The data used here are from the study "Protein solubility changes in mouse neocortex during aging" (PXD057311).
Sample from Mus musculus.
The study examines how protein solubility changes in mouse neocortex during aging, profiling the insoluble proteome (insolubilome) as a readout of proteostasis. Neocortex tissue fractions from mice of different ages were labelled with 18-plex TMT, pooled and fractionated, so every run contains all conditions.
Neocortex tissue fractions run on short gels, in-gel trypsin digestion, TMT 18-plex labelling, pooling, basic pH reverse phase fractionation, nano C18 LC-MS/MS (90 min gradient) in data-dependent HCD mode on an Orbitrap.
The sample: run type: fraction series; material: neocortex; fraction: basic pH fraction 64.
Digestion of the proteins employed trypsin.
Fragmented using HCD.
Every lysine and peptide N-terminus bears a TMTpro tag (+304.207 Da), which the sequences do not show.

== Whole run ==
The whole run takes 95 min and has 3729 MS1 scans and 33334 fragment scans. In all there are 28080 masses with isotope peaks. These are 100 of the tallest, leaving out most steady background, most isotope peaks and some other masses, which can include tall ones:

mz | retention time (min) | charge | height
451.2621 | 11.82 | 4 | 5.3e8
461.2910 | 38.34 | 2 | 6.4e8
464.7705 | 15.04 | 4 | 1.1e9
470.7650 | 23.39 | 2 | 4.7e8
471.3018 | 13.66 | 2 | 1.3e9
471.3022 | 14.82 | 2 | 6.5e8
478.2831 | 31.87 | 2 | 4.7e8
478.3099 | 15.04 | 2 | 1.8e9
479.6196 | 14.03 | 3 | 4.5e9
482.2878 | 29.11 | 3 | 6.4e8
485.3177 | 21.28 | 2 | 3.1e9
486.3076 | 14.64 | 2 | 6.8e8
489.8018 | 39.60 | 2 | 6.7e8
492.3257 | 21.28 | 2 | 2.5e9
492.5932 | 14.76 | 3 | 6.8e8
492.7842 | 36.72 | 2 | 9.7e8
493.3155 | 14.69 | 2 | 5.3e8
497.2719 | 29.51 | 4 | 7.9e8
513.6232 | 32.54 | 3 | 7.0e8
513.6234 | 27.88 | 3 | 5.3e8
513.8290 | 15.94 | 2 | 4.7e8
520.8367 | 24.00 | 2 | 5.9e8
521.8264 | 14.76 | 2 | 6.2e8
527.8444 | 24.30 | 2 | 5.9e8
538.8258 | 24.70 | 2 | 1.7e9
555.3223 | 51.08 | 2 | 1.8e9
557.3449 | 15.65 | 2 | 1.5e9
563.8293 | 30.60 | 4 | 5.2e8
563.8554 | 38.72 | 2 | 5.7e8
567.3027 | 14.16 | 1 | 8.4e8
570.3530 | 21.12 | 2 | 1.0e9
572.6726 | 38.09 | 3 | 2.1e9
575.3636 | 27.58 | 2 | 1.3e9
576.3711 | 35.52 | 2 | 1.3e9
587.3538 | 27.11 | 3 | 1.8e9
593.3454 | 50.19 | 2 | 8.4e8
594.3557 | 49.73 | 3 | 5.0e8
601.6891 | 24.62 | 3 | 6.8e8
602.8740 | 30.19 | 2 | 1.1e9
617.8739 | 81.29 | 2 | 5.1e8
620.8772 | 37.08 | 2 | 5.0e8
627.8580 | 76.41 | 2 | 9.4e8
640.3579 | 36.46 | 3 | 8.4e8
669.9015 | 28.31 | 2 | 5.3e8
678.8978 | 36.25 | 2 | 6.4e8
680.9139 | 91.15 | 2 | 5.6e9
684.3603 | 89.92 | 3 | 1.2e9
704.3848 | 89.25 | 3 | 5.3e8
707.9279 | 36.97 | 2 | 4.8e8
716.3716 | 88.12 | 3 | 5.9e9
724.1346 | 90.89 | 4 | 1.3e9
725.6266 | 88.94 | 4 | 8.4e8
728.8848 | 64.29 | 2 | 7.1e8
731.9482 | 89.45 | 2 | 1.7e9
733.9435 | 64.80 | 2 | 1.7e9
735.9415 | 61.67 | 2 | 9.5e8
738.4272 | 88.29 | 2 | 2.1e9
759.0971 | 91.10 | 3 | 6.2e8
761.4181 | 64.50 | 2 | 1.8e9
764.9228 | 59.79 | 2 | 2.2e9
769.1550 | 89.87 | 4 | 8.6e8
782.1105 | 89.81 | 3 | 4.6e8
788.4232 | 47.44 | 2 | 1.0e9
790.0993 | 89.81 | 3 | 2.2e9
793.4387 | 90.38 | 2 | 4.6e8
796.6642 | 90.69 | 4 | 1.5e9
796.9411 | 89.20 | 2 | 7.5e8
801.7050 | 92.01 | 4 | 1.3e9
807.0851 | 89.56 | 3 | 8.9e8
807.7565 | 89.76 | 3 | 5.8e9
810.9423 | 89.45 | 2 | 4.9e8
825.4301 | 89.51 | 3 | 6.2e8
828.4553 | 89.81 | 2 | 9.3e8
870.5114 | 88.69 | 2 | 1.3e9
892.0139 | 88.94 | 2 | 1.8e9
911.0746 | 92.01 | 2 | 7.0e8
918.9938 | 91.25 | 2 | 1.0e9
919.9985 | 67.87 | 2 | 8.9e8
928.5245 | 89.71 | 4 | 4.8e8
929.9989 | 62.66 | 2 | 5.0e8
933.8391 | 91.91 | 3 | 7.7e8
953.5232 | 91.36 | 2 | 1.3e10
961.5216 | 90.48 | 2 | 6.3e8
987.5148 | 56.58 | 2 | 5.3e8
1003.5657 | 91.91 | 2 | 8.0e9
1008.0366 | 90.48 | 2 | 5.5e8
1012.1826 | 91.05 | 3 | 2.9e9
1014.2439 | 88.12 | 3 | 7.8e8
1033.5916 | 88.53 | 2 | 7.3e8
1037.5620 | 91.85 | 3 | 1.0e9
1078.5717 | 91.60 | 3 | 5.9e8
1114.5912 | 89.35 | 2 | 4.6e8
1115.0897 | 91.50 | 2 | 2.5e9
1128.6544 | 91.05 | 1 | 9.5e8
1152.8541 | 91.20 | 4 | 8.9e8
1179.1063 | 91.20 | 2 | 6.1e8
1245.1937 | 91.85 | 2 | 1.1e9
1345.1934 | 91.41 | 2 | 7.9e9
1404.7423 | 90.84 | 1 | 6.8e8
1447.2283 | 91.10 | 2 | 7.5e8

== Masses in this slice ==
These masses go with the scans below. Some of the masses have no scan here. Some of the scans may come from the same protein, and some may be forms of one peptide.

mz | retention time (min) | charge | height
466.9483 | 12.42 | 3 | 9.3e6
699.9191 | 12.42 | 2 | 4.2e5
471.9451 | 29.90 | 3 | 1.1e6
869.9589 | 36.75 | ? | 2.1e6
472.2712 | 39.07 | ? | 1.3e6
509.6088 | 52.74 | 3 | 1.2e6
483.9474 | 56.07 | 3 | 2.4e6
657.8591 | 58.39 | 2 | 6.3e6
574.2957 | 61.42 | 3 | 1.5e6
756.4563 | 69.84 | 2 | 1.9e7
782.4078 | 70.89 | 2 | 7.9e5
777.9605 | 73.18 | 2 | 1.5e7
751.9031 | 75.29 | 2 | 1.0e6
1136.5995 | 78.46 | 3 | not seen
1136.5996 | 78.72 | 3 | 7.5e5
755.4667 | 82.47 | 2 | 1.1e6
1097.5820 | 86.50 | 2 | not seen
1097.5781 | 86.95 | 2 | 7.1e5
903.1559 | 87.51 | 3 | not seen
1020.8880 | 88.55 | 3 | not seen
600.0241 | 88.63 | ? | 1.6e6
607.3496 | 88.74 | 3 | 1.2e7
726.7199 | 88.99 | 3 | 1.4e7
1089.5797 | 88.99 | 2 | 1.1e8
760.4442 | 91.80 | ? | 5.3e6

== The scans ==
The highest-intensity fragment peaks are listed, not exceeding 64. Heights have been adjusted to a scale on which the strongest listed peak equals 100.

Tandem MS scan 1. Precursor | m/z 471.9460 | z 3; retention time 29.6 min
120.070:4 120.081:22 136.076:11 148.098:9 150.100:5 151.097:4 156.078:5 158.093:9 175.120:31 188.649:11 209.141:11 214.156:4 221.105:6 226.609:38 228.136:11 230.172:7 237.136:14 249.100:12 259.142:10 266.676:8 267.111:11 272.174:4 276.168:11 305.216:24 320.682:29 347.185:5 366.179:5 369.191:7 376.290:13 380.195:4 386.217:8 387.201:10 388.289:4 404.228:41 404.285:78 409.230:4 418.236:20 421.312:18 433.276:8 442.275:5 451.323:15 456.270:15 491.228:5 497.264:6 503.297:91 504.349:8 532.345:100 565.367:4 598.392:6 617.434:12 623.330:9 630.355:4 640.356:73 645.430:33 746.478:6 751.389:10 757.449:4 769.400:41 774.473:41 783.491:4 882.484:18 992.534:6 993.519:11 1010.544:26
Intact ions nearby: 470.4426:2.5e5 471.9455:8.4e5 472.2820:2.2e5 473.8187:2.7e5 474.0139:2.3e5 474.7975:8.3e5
Sequence: VQLEHVQTR
How sure: firm, 99%
Annotation: 532.345 b2, 503.297 y4, 404.285 b1, 640.356 y5, 404.228 y3, 769.400 y6, 774.473 b4, 645.430 b3, 175.120 y1, 320.682 y5^2, 1010.544 y8, 305.216 intact tag, 882.484 y7, 456.270 b5^2, 237.136 int. HV, 376.290 a1, 617.434 a3, 249.100 int. EH-H2O, 209.141 int. HV-CO, 993.519 y8-NH3, 267.111 int. EH, 228.136 int. VQ, 276.168 y2, 259.142 y2-NH3, 387.201 y3-NH3, 751.389 y6-H2O, 158.093 y1-NH3, 623.330 y5-NH3, 386.217 y3-H2O, 504.349 a2, 746.478 a4, 497.264 y8-NH3^2, 992.534 y8-H2O, 366.179 int. EHV, 757.449 b4-NH3, 380.195 int. LEH

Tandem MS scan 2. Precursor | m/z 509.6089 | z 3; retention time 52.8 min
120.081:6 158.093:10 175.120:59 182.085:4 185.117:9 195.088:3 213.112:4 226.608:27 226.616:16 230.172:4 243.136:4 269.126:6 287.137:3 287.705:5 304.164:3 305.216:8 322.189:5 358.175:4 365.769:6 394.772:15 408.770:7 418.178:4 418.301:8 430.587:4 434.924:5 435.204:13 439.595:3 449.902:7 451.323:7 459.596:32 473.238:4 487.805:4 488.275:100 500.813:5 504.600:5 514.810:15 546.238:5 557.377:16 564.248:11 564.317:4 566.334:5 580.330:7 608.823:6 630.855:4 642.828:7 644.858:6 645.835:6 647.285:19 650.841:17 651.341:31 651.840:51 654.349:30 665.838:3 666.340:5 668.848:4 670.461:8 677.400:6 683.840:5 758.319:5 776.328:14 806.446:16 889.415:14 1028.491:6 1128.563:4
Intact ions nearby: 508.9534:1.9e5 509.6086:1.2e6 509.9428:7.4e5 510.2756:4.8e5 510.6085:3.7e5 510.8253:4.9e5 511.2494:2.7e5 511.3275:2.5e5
Sequence: LRLEM(ox)EMER
How sure: firm, 99%
Annotation: 488.275 precursor-CH4SO^3, 175.120 y1, 647.285 y5-CH4SO, 557.377 b2-NH3, 889.415 y7-CH4SO, 776.328 y6-CH4SO, 435.204 y3, 564.248 y4, 158.093 y1-NH3, 305.216 intact tag, 670.461 b3-NH3, 418.301 b1, 408.770 b4^2, 287.705 b2^2, 546.238 y4-H2O, 418.178 y3-NH3, 304.164 y2, 287.137 y2-NH3

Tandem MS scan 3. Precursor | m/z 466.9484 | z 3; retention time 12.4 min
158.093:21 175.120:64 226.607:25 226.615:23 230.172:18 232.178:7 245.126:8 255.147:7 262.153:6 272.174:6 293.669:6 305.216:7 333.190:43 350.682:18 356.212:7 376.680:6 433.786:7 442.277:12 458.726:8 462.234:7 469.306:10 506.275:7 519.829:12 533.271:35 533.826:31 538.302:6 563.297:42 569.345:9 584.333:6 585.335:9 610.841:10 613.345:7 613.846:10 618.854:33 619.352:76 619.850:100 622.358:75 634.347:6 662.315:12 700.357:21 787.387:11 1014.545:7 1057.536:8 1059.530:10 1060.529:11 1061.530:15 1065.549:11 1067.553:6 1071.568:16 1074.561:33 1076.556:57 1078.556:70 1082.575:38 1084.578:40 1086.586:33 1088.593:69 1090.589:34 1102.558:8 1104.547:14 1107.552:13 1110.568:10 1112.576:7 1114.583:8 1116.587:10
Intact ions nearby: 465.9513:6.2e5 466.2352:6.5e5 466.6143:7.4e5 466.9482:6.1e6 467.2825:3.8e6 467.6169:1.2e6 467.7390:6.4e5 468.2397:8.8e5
Sequence: KEAEASR
How sure: firm, 99%
Annotation: 175.120 y1, 333.190 y3, 533.271 y5, 533.826 b4^2, 158.093 y1-NH3, 662.315 y6, 469.306 b3^2, 569.345 b5^2, 245.126 y2-NH3, 462.234 y4, 433.786 b2^2, 305.216 intact tag, 262.153 y2

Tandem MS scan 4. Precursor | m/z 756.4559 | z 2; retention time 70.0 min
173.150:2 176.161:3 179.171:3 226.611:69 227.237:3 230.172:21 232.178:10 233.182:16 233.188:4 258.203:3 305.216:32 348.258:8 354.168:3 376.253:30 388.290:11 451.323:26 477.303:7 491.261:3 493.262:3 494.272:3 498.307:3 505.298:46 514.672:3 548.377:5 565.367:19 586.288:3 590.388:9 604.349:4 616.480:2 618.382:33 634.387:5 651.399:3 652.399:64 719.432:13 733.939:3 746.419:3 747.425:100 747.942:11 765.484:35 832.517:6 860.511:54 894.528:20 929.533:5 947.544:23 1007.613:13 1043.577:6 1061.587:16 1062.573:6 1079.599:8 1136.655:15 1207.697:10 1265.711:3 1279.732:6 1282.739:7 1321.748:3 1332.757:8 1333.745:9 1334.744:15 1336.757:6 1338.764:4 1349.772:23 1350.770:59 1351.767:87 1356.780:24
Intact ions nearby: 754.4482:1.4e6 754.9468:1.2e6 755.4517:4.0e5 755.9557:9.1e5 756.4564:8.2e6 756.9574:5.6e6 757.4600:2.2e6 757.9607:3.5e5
Sequence: AELEISNK
How sure: firm, 99%
Annotation: 747.425 b4, 652.399 y3, 860.511 b5, 505.298 b2, 765.484 y4, 618.382 b3, 305.216 intact tag, 376.253 b1, 451.323 y1, 947.544 b6, 894.528 y5, 565.367 y2, 1061.587 b7, 1136.655 y7, 719.432 a4, 1007.613 y6, 747.942 precursor-NH3^2, 590.388 a3, 348.258 a1, 477.303 a2, 1043.577 b7-H2O, 832.517 a5, 929.533 b6-H2O, 634.387 y3-H2O

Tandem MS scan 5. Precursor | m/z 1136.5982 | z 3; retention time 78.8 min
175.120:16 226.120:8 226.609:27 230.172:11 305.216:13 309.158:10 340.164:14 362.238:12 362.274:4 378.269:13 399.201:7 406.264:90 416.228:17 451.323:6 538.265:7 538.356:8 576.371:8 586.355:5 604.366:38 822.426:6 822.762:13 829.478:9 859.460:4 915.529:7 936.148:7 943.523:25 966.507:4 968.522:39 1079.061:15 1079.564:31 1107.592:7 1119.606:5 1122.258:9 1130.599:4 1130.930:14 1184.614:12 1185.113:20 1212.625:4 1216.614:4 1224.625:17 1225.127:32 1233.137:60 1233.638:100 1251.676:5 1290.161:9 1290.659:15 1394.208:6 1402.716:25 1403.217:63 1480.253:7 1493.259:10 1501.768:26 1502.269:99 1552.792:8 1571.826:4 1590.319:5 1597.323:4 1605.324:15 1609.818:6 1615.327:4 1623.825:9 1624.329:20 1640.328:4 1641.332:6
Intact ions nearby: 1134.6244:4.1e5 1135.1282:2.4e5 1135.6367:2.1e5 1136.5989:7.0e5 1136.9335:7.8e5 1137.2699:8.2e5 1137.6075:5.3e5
Sequence: TPTPQNPPNPQSQQSTLYRPPSSLAPGSR
How sure: good, 90%
Annotation: 1233.638 y23^2 13C, 406.264 b1, 1403.217 y26^2 13C, 1233.137 y23^2, 968.522 y10, 604.366 b3, 1225.127 y23-NH3^2 13C, 1079.564 y20^2 13C, 1501.768 y28^2, 943.523 b6, 1402.716 y26^2, 1185.113 y22^2 13C, 1224.625 y23-NH3^2, 416.228 y4, 175.120 y1, 1290.659 y24^2 13C, 1079.061 y20^2, 340.164 int. PQN, 1130.930 precursor-NH3^3, 305.216 intact tag, 378.269 a1, 1184.614 y22^2, 1493.259 y28-NH3^2, 309.158 int. NPP, 829.478 b5, 1290.161 y24^2, 226.120 int. PQ, 576.371 a3, 915.529 a6, 399.201 y4-NH3, 1107.592 y11-NH3, 538.265 int. PTPQN, 1394.208 y26-NH3^2, 586.355 b3-H2O, 1251.676 b9, 966.507 y18^2, 1130.599 precursor-H2O^3, 1571.826 y15-NH3

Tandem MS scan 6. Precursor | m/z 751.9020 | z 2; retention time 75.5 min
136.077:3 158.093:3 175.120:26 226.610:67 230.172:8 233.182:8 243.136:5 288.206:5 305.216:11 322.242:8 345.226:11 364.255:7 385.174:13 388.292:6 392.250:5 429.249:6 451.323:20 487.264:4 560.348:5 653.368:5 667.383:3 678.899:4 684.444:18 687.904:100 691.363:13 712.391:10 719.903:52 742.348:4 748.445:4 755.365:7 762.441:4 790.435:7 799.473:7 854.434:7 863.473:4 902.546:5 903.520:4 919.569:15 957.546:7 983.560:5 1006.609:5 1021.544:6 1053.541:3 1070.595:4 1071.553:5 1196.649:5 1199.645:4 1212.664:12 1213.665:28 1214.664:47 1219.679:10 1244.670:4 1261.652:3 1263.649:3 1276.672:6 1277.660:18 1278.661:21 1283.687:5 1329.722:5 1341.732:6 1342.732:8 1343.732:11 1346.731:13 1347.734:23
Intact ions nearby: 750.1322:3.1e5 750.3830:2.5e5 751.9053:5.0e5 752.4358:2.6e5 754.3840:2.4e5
Sequence: SM(ox)TDVLTM(ox)LR
How sure: good, 90%
Annotation: 719.903 precursor-CH4SO^2, 175.120 y1, 684.444 y6-CH4SO, 691.363 b4-CH4SO, 305.216 intact tag, 790.435 b5-CH4SO, 364.255 a1, 854.434 b5, 755.365 b4, 799.473 y7-CH4SO, 288.206 y2, 392.250 b1, 863.473 y7, 748.445 y6, 903.520 b6-CH4SO, 158.093 y1-NH3

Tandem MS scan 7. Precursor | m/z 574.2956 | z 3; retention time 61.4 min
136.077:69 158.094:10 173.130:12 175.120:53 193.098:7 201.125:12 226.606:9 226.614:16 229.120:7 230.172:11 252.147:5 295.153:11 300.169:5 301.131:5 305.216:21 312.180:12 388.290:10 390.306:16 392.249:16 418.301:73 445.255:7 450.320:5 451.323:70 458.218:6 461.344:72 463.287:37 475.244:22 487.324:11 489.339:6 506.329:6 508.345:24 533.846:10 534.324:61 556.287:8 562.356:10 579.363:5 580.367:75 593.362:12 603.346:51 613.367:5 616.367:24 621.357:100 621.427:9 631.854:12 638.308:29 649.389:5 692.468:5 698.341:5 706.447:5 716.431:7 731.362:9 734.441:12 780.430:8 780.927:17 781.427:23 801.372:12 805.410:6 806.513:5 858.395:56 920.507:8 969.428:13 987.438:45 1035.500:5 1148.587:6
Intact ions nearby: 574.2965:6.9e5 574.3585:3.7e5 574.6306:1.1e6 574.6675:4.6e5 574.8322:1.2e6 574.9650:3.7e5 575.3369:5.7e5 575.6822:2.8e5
Sequence: SAASIEGYYYHR
How sure: firm, 99%
Annotation: 621.357 b4, 136.077 imm. Y, 534.324 b3, 858.395 y6, 175.120 y1, 603.346 b4-H2O, 987.438 y7, 463.287 b2, 638.308 y4, 475.244 y3, 305.216 intact tag, 392.249 b1, 969.428 y7-H2O, 312.180 y2, 173.130 int. SI-CO, 201.125 int. SI, 801.372 y5, 593.362 a4, 734.441 b5, 295.153 y2-NH3, 158.094 y1-NH3, 920.507 b7, 716.431 b5-H2O, 458.218 y3-NH3, 506.329 a3, 301.131 int. YH, 706.447 a5

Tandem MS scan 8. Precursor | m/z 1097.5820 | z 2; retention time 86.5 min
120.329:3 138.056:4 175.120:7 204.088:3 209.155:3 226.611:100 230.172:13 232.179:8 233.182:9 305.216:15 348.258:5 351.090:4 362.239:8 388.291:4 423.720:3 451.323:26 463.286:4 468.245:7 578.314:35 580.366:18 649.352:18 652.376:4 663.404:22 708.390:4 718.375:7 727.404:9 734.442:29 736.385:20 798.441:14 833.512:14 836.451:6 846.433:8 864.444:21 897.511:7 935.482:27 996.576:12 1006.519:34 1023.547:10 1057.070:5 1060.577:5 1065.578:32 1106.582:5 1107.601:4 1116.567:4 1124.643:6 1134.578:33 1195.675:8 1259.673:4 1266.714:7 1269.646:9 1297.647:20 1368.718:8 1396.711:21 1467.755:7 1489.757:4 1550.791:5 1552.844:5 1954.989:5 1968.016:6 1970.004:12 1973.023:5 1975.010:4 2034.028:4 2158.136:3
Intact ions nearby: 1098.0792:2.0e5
Sequence: GTDASQAAQYVAM(ox)EK
How sure: firm, 99%
Annotation: 578.314 b3, 1006.519 b8, 1134.578 b9, 1065.578 precursor-CH4SO^2, 734.442 y4-CH4SO, 935.482 b7, 451.323 y1, 663.404 y3-CH4SO, 1396.711 b11, 864.444 b6, 1297.647 b10, 736.385 b5, 649.352 b4, 580.366 y2, 305.216 intact tag, 798.441 y4, 833.512 y5-CH4SO, 996.576 y6-CH4SO, 727.404 y3, 1269.646 a10, 362.239 b1, 1195.675 y8-CH4SO, 1368.718 a11, 846.433 b6-H2O, 1266.714 y9-CH4SO, 1467.755 b12, 897.511 y5, 718.375 b5-H2O, 836.451 a6, 1550.791 b13-CH4SO, 1106.582 a9, 1060.577 y6, 1552.844 y12-CH4SO, 1116.567 b9-H2O, 708.390 a5, 1259.673 y8, 463.286 b2

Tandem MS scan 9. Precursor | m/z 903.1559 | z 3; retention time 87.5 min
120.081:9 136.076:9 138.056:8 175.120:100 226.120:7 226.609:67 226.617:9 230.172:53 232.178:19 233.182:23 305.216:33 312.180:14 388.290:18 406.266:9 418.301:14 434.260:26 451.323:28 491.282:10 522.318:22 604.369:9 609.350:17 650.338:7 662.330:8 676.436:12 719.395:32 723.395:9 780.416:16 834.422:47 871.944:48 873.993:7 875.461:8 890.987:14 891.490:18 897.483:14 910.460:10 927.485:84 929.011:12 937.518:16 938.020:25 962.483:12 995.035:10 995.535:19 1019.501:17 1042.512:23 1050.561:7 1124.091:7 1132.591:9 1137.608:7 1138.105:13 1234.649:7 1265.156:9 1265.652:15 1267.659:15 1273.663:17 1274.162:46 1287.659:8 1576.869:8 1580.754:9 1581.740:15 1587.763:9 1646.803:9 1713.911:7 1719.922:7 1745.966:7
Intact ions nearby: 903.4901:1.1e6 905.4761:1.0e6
Sequence: EGLDDQGLTKDFGNSPLHR
How sure: firm, 99%
Annotation: 175.120 y1, 927.485 y8, 834.422 b5, 305.216 intact tag, 719.395 b4, 434.260 b1, 938.020 y14^2 13C, 1042.512 y9, 522.318 y4, 995.535 y15^2 13C, 891.490 b11^2 13C, 609.350 y5, 1019.501 b7, 780.416 y7, 937.518 y14^2, 890.987 b11^2, 312.180 y2, 897.483 precursor-NH3^3, 1138.105 y18^2 13C, 929.011 y14-NH3^2, 962.483 b6, 910.460 y8-NH3, 995.035 y15^2, 491.282 b2, 1132.591 b8, 723.395 y6, 604.369 b3, 120.081 imm. F, 406.266 a1, 1745.966 y13, 1137.608 y18^2

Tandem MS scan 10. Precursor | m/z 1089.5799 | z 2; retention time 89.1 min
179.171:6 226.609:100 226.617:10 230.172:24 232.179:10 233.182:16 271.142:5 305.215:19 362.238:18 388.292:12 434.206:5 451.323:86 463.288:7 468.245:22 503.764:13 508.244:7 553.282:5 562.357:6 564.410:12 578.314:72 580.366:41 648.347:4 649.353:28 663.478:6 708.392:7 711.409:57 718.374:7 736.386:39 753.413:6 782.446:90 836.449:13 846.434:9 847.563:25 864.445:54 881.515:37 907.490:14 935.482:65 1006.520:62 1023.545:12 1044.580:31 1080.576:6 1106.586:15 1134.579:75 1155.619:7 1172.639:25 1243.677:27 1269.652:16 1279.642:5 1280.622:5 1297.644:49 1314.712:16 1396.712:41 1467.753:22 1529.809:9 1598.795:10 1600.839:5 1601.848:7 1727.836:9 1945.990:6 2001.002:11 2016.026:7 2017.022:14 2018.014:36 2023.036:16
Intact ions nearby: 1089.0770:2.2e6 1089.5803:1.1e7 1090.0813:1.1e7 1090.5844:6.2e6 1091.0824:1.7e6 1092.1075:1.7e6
Against scan 8, the neutral mass is about 16.00 Da lighter. The peaks in common include scan 8's b7, b8, b9, b10, b11, b12, y1 and y2. Moved by the same mass: scan 8's y3 to 711.409, y4 to 782.446, y5 to 881.515, y6 to 1044.580, y8 to 1243.677.
Sequence: GTDASQAAQYVAMEK
How sure: firm, 99%
Annotation: 782.446 y4, 451.323 y1, 1134.579 b9, 578.314 b3, 935.482 b7, 1006.520 b8, 711.409 y3, 864.445 b6, 1297.644 b10, 580.366 y2, 1396.712 b11, 736.386 b5, 881.515 y5, 1044.580 y6, 649.353 b4, 1243.677 y8, 1172.639 y7, 1467.753 b12, 305.215 intact tag, 362.238 b1, 1269.652 a10, 1314.712 y9, 1106.586 a9, 907.490 a7, 836.449 a6, 1598.795 b13, 1727.836 b14, 846.434 b6-H2O, 1529.809 y11, 708.392 a5, 1155.619 y7-NH3, 718.374 b5-H2O, 1601.848 y12 13C, 463.288 b2, 1080.576 precursor-H2O^2, 562.357 y2-H2O, 434.206 int. AAQY, 1600.839 y12, 1279.642 b10-H2O, 1280.622 b10-NH3, 271.142 int. QAA

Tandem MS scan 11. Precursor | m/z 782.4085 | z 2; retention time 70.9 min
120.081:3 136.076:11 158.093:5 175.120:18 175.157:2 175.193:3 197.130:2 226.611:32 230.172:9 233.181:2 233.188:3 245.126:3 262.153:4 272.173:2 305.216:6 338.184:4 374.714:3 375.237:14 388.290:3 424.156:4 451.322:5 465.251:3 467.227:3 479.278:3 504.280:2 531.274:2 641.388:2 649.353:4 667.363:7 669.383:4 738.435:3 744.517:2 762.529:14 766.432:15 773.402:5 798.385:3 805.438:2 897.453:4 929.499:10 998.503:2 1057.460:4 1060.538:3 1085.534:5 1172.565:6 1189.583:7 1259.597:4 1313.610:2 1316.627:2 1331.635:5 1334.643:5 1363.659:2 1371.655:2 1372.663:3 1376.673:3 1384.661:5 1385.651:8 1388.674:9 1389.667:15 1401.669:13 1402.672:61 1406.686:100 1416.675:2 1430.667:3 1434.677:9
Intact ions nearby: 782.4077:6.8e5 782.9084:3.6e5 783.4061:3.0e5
Sequence: SSSTVYMELSR
How sure: firm, 99%
Annotation: 175.120 y1, 766.432 b5, 375.237 y3, 136.076 imm. Y, 929.499 b6, 667.363 b4, 1189.583 b8, 305.216 intact tag, 1172.565 y10, 158.093 y1-NH3, 773.402 precursor-H2O^2, 1085.534 y9, 424.156 int. YME, 649.353 b4-H2O, 897.453 y7, 262.153 y2, 798.385 y6, 245.126 y2-NH3, 1060.538 b7, 479.278 b2, 738.435 a5, 998.503 y8, 504.280 y4

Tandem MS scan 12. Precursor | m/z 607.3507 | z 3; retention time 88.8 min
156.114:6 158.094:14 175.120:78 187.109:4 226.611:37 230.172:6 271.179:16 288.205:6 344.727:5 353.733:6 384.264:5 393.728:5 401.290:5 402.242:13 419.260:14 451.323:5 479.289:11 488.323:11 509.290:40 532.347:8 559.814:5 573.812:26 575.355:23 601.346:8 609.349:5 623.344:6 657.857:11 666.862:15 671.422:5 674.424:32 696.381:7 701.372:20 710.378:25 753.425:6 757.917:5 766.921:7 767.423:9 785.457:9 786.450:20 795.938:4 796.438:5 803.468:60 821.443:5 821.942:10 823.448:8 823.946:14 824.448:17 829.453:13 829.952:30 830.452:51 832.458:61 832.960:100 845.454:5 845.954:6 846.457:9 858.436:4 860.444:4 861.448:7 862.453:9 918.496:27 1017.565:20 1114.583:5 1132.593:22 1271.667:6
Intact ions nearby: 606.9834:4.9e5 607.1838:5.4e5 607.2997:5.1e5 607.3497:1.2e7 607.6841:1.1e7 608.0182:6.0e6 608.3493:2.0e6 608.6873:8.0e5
Sequence: NLRDVDEVSSLLR
How sure: firm, 99%
Annotation: 175.120 y1, 803.468 b4, 509.290 b6^2, 674.424 y6, 918.496 y8, 573.812 b7^2, 710.378 b10^2, 575.355 y5, 1132.593 y10, 1017.565 b6, 701.372 b10-H2O^2, 786.450 b4-NH3, 271.179 y2-NH3, 666.862 b9^2, 158.094 y1-NH3, 419.260 b1, 402.242 b4^2, 657.857 b9-H2O^2, 488.323 y4, 767.423 b11^2 13C, 532.347 b2, 601.346 precursor-H2O^3, 766.921 b11^2, 1271.667 y11-NH3, 623.344 b8^2, 288.205 y2, 1114.583 y10-H2O, 401.290 y3, 757.917 b11-H2O^2, 384.264 y3-NH3, 344.727 b3^2, 671.422 b3-NH3, 393.728 b4-NH3^2, 187.109 int. VS

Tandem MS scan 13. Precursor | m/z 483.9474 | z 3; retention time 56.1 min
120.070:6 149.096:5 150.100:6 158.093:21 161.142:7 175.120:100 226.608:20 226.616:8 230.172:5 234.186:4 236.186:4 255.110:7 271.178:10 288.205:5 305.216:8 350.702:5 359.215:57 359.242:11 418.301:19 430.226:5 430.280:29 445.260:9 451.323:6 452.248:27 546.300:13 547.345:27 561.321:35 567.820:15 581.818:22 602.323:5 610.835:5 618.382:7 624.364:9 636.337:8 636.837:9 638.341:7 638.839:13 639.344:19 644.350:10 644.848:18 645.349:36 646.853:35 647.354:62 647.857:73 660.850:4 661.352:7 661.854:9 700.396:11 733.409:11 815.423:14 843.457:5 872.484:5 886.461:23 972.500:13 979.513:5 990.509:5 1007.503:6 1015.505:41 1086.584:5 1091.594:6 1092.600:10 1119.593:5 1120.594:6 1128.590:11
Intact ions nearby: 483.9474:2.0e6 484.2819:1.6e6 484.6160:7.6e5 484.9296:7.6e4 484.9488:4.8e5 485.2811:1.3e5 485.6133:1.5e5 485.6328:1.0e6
Sequence: LEADRMAALR
How sure: firm, 99%
Annotation: 175.120 y1, 359.215 y6^2, 1015.505 y9-NH3, 561.321 y5, 430.280 y4, 547.345 b2, 452.248 y8^2, 886.461 y8-NH3, 581.818 b8^2, 158.093 y1-NH3, 418.301 b1, 815.423 y7-NH3, 546.300 b7^2, 733.409 b4, 700.396 y6-NH3, 359.242 y3, 271.178 y2-NH3, 445.260 b5^2, 305.216 intact tag, 618.382 b3, 1091.594 b7, 872.484 b5-NH3, 350.702 y6-NH3^2, 288.205 y2, 430.226 int. RMAA

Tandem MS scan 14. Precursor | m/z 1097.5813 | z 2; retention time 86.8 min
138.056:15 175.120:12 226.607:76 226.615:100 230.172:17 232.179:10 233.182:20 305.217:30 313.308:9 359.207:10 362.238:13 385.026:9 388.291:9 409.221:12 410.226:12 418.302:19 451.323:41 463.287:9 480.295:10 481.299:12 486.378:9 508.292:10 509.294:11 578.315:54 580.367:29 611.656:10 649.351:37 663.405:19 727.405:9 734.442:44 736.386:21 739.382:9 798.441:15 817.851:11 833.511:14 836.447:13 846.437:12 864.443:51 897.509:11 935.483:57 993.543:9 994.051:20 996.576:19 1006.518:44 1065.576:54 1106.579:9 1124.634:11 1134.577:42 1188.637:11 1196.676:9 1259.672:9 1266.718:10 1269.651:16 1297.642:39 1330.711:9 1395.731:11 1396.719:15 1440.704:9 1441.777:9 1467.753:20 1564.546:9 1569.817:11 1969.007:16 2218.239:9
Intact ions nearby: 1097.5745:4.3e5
The same precursor as scan 8 and at about the same time. Recurring here: that scan's b11, b12, y1, y2, y3, y4, y5 and y8.
Sequence: GTDASQAAQYVAM(ox)EK
How sure: firm, 99%
Annotation: 935.483 b7, 1065.576 precursor-CH4SO^2, 578.315 b3, 864.443 b6, 1006.518 b8, 734.442 y4-CH4SO, 1134.577 b9, 451.323 y1, 1297.642 b10, 649.351 b4, 305.217 intact tag, 580.367 y2, 736.386 b5, 1467.753 b12, 663.405 y3-CH4SO, 996.576 y6-CH4SO, 1269.651 a10, 1396.719 b11, 798.441 y4, 833.511 y5-CH4SO, 362.238 b1, 836.447 a6, 846.437 b6-H2O, 897.509 y5, 1188.637 y7, 1124.634 y7-CH4SO, 1266.718 y9-CH4SO, 1259.672 y8, 727.405 y3, 1106.579 a9, 463.287 b2, 1330.711 y9

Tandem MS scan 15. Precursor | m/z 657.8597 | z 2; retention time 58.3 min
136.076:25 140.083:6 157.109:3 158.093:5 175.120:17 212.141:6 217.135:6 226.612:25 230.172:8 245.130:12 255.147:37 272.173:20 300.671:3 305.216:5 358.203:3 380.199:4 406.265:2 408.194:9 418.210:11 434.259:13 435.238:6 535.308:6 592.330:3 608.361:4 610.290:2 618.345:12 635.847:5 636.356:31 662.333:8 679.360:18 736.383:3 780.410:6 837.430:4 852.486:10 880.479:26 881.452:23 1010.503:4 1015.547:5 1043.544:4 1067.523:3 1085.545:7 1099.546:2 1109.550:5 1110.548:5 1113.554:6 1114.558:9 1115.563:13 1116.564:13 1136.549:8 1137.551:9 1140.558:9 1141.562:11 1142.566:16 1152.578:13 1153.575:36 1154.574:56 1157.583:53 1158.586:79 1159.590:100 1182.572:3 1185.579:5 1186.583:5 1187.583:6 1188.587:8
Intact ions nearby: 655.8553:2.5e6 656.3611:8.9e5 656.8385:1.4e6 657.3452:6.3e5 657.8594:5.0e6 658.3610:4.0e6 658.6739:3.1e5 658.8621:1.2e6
Sequence: ETTPFYPR
How sure: firm, 99%
Annotation: 255.147 y2-NH3, 636.356 b3, 880.479 b5, 136.076 imm. Y, 881.452 y7, 272.173 y2, 679.360 y5, 175.120 y1, 434.259 b1, 618.345 b3-H2O, 418.210 y3-NH3, 852.486 a5, 408.194 int. PFY, 662.333 y5-NH3, 535.308 b2, 780.410 y6, 435.238 y3, 158.093 y1-NH3, 1015.547 a6, 305.216 intact tag, 608.361 a3, 1043.544 b6, 157.109 y1-H2O, 406.265 a1

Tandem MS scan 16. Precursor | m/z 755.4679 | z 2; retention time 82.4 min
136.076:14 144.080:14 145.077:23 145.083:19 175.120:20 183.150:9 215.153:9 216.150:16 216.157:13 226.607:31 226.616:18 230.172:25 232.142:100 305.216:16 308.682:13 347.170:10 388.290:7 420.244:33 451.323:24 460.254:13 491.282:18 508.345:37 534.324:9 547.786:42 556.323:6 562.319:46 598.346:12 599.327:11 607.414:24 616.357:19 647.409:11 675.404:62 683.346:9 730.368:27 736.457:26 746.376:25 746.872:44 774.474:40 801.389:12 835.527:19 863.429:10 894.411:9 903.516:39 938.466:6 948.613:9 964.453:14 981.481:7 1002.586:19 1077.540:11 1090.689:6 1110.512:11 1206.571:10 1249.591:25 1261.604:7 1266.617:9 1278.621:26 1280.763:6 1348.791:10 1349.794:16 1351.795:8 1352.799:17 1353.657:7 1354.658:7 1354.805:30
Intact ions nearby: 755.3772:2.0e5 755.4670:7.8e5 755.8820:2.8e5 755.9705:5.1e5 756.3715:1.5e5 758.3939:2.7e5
Sequence: DAALVEVGK
How sure: firm, 99%
Annotation: 675.404 b4, 562.319 b3, 774.474 b5, 903.516 b6, 508.345 y2, 420.244 b1, 736.457 y4, 451.323 y1, 607.414 y3, 1002.586 b7, 835.527 y5, 491.282 b2, 305.216 intact tag, 647.409 a4, 948.613 y6, 534.324 a3, 1090.689 y8

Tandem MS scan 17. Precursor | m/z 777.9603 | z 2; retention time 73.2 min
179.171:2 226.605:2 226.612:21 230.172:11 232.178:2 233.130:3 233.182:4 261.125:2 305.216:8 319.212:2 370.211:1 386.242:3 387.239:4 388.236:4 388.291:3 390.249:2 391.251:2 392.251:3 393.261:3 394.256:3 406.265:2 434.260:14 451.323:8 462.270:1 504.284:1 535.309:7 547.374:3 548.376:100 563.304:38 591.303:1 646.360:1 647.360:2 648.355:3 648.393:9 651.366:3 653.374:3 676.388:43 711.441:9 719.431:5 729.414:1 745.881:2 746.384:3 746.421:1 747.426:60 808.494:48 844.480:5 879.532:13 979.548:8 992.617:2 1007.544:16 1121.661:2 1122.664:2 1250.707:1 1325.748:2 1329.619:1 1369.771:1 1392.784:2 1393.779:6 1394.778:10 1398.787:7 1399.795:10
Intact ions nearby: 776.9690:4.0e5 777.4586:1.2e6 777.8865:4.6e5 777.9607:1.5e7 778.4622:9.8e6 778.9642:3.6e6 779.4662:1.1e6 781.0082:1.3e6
Sequence: EELAPYPK
How sure: firm, 99%
Annotation: 548.376 y2, 747.426 b4, 808.494 y4, 676.388 b3, 563.304 b2, 1007.544 b6, 434.260 b1, 879.532 y5, 711.441 y3, 648.393 a3, 451.323 y1, 979.548 a6, 305.216 intact tag, 535.309 a2, 844.480 b5, 719.431 a4, 233.130 int. PY-CO, 406.265 a1, 992.617 y6, 261.125 int. PY, 1122.664 y7 13C, 1121.661 y7, 729.414 b4-H2O

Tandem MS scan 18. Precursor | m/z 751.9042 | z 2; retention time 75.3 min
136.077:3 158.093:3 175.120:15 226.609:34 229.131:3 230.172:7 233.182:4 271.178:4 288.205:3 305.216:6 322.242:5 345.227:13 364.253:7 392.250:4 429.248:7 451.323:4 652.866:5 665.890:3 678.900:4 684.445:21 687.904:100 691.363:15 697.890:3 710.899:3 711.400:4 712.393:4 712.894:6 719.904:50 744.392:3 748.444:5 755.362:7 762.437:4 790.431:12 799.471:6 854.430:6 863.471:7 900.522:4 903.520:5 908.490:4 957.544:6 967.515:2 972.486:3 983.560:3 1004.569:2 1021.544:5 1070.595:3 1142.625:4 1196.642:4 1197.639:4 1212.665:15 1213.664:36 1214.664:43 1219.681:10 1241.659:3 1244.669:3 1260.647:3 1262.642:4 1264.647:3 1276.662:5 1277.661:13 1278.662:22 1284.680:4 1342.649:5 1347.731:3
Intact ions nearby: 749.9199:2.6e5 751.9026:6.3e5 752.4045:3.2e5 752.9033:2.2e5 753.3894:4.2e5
The same precursor as scan 6 and at about the same time. Shared peaks include scan 6's b1, b4, b5, y1, y2, y6 and y7.
Sequence: SM(ox)TDVLTM(ox)LR
How sure: good, 90%
Annotation: 719.904 precursor-CH4SO^2, 684.445 y6-CH4SO, 175.120 y1, 691.363 b4-CH4SO, 790.431 b5-CH4SO, 863.471 y7, 755.362 b4, 364.253 a1, 854.430 b5, 799.471 y7-CH4SO, 305.216 intact tag, 903.520 b6-CH4SO, 748.444 y6, 900.522 y8-CH4SO, 392.250 b1, 271.178 y2-NH3, 288.205 y2, 158.093 y1-NH3, 967.515 b6, 1004.569 b7-CH4SO

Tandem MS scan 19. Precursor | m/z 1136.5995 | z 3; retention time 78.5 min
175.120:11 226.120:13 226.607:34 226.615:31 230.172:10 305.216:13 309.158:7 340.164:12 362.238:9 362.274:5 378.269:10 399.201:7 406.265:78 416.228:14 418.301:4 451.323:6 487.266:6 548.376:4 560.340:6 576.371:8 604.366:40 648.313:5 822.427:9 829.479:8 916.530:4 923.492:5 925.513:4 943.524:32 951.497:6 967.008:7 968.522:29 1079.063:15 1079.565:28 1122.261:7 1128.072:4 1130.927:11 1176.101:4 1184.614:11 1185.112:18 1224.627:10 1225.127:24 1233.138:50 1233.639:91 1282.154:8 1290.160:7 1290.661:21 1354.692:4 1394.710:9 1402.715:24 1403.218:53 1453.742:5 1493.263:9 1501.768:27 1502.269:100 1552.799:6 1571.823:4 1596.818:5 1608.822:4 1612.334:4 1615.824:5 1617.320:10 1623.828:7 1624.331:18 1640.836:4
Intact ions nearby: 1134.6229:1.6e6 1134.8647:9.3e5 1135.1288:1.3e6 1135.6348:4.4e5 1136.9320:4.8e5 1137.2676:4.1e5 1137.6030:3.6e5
Same precursor as scan 5 and at about the same time. Recurring here: that scan's y4, y10, y20^2, y22^2, y23^2, y24^2, y26^2 and y28^2.
Sequence: TPTPQNPPNPQSQQSTLYRPPSSLAPGSR
How sure: good, 90%
Annotation: 1233.639 y23^2 13C, 406.265 b1, 1403.218 y26^2 13C, 1233.138 y23^2, 604.366 b3, 943.524 b6, 968.522 y10, 1079.565 y20^2 13C, 1501.768 y28^2, 1402.715 y26^2, 1225.127 y23-NH3^2 13C, 1185.112 y22^2 13C, 1079.063 y20^2, 416.228 y4, 226.120 int. PQ, 305.216 intact tag, 340.164 int. PQN, 1184.614 y22^2, 1130.927 precursor-NH3^3, 175.120 y1, 1224.627 y23-NH3^2, 378.269 a1, 1493.263 y28-NH3^2, 576.371 a3, 829.479 b5, 309.158 int. NPP, 1290.160 y24^2, 399.201 y4-NH3, 951.497 y10-NH3, 487.266 y5, 648.313 int. PQNPPN, 1571.823 y15-NH3, 1608.822 b28-NH3^2, 1176.101 y22-NH3^2, 925.513 b6-H2O

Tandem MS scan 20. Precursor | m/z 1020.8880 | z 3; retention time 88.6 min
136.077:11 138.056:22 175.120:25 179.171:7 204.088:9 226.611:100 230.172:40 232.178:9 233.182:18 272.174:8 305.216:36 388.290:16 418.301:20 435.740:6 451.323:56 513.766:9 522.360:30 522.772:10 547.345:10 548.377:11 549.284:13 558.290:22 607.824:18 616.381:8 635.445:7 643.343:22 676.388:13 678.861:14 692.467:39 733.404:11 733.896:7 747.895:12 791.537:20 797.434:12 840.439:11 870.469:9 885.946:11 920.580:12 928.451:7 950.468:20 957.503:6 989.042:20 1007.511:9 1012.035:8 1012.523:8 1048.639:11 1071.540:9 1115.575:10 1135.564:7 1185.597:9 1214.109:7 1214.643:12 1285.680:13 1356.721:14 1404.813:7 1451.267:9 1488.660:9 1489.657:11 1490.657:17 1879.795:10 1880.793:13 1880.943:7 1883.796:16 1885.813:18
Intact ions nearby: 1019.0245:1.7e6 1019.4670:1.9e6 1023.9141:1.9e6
Sequence: LEEGHSSAVAAHYNELQEVGLAK
How sure: firm, 99%
Annotation: 451.323 y1, 692.467 y4, 305.216 intact tag, 522.360 y2, 558.290 b8^2, 643.343 b10^2, 950.468 b15^2, 791.537 y5, 418.301 b1, 607.824 b9^2, 678.861 b11^2, 1356.721 b11, 1285.680 b10, 549.284 b8-H2O^2, 676.388 b3, 1214.643 b9, 920.580 y6, 1048.639 y7, 136.077 imm. Y, 885.946 b14^2, 733.404 b4, 522.772 b7^2, 1115.575 b8, 547.345 b2, 870.469 b5, 513.766 b7-H2O^2, 635.445 y3, 1404.813 y10, 1135.564 b18^2, 435.740 b5^2, 957.503 b6

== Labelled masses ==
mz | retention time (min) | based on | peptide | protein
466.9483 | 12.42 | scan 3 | KEAEASR | Myo18a
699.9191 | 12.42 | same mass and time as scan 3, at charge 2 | KEAEASR | Myo18a
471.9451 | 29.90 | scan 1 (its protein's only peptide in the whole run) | VQLEHVQTR | Rnf40 (rests on one peptide)
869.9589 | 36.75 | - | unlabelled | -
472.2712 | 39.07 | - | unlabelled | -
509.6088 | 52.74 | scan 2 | LRLEM(ox)EMER | Myo18a
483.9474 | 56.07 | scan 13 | LEADRMAALR | Ezr
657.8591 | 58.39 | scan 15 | ETTPFYPR | Gmds
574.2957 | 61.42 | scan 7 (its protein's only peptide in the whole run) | SAASIEGYYYHR | Gid4 (rests on one peptide)
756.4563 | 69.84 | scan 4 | AELEISNK | Skt
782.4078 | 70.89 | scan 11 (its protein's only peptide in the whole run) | SSSTVYMELSR | Ighv1-62-2 (rests on one peptide)
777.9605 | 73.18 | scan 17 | EELAPYPK | Pqbp1
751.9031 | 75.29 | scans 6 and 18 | SM(ox)TDVLTM(ox)LR | Skt
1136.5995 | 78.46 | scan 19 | TPTPQNPPNPQSQQSTLYRPPSSLAPGSR | Sdk2
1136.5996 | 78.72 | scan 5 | TPTPQNPPNPQSQQSTLYRPPSSLAPGSR | Sdk2
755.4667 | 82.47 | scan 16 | DAALVEVGK | Sdk2
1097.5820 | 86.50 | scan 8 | GTDASQAAQYVAM(ox)EK | Skt
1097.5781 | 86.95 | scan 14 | GTDASQAAQYVAM(ox)EK | Skt
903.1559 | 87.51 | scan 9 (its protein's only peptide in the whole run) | EGLDDQGLTKDFGNSPLHR | Ptbp2 (rests on one peptide)
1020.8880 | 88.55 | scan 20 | LEEGHSSAVAAHYNELQEVGLAK | Rnmt
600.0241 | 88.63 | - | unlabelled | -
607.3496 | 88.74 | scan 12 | NLRDVDEVSSLLR | Cct8
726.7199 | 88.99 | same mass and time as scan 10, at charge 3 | GTDASQAAQYVAMEK | Skt
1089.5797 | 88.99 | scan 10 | GTDASQAAQYVAMEK | Skt
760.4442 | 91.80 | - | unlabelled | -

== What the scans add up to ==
- Scans 2 and 3: 2 peptides of Unconventional myosin-XVIIIa (Myo18a, Q9JMH9). These scans cover residues 1569-1577 and 1889-1895 of its 2050 residues.
- Scans 4, 6, 8, 10, 14 and 18: 3 peptides of Sickle tail protein (Skt, A2AQ25). These scans cover residues 681-688, 809-818 and 828-842 of its 1946 residues.
- Scans 5, 16 and 19: 2 peptides of Protein sidekick-2 (Sdk2, Q6V4S5). These scans cover residues 349-357 and 2138-2166 of its 2176 residues.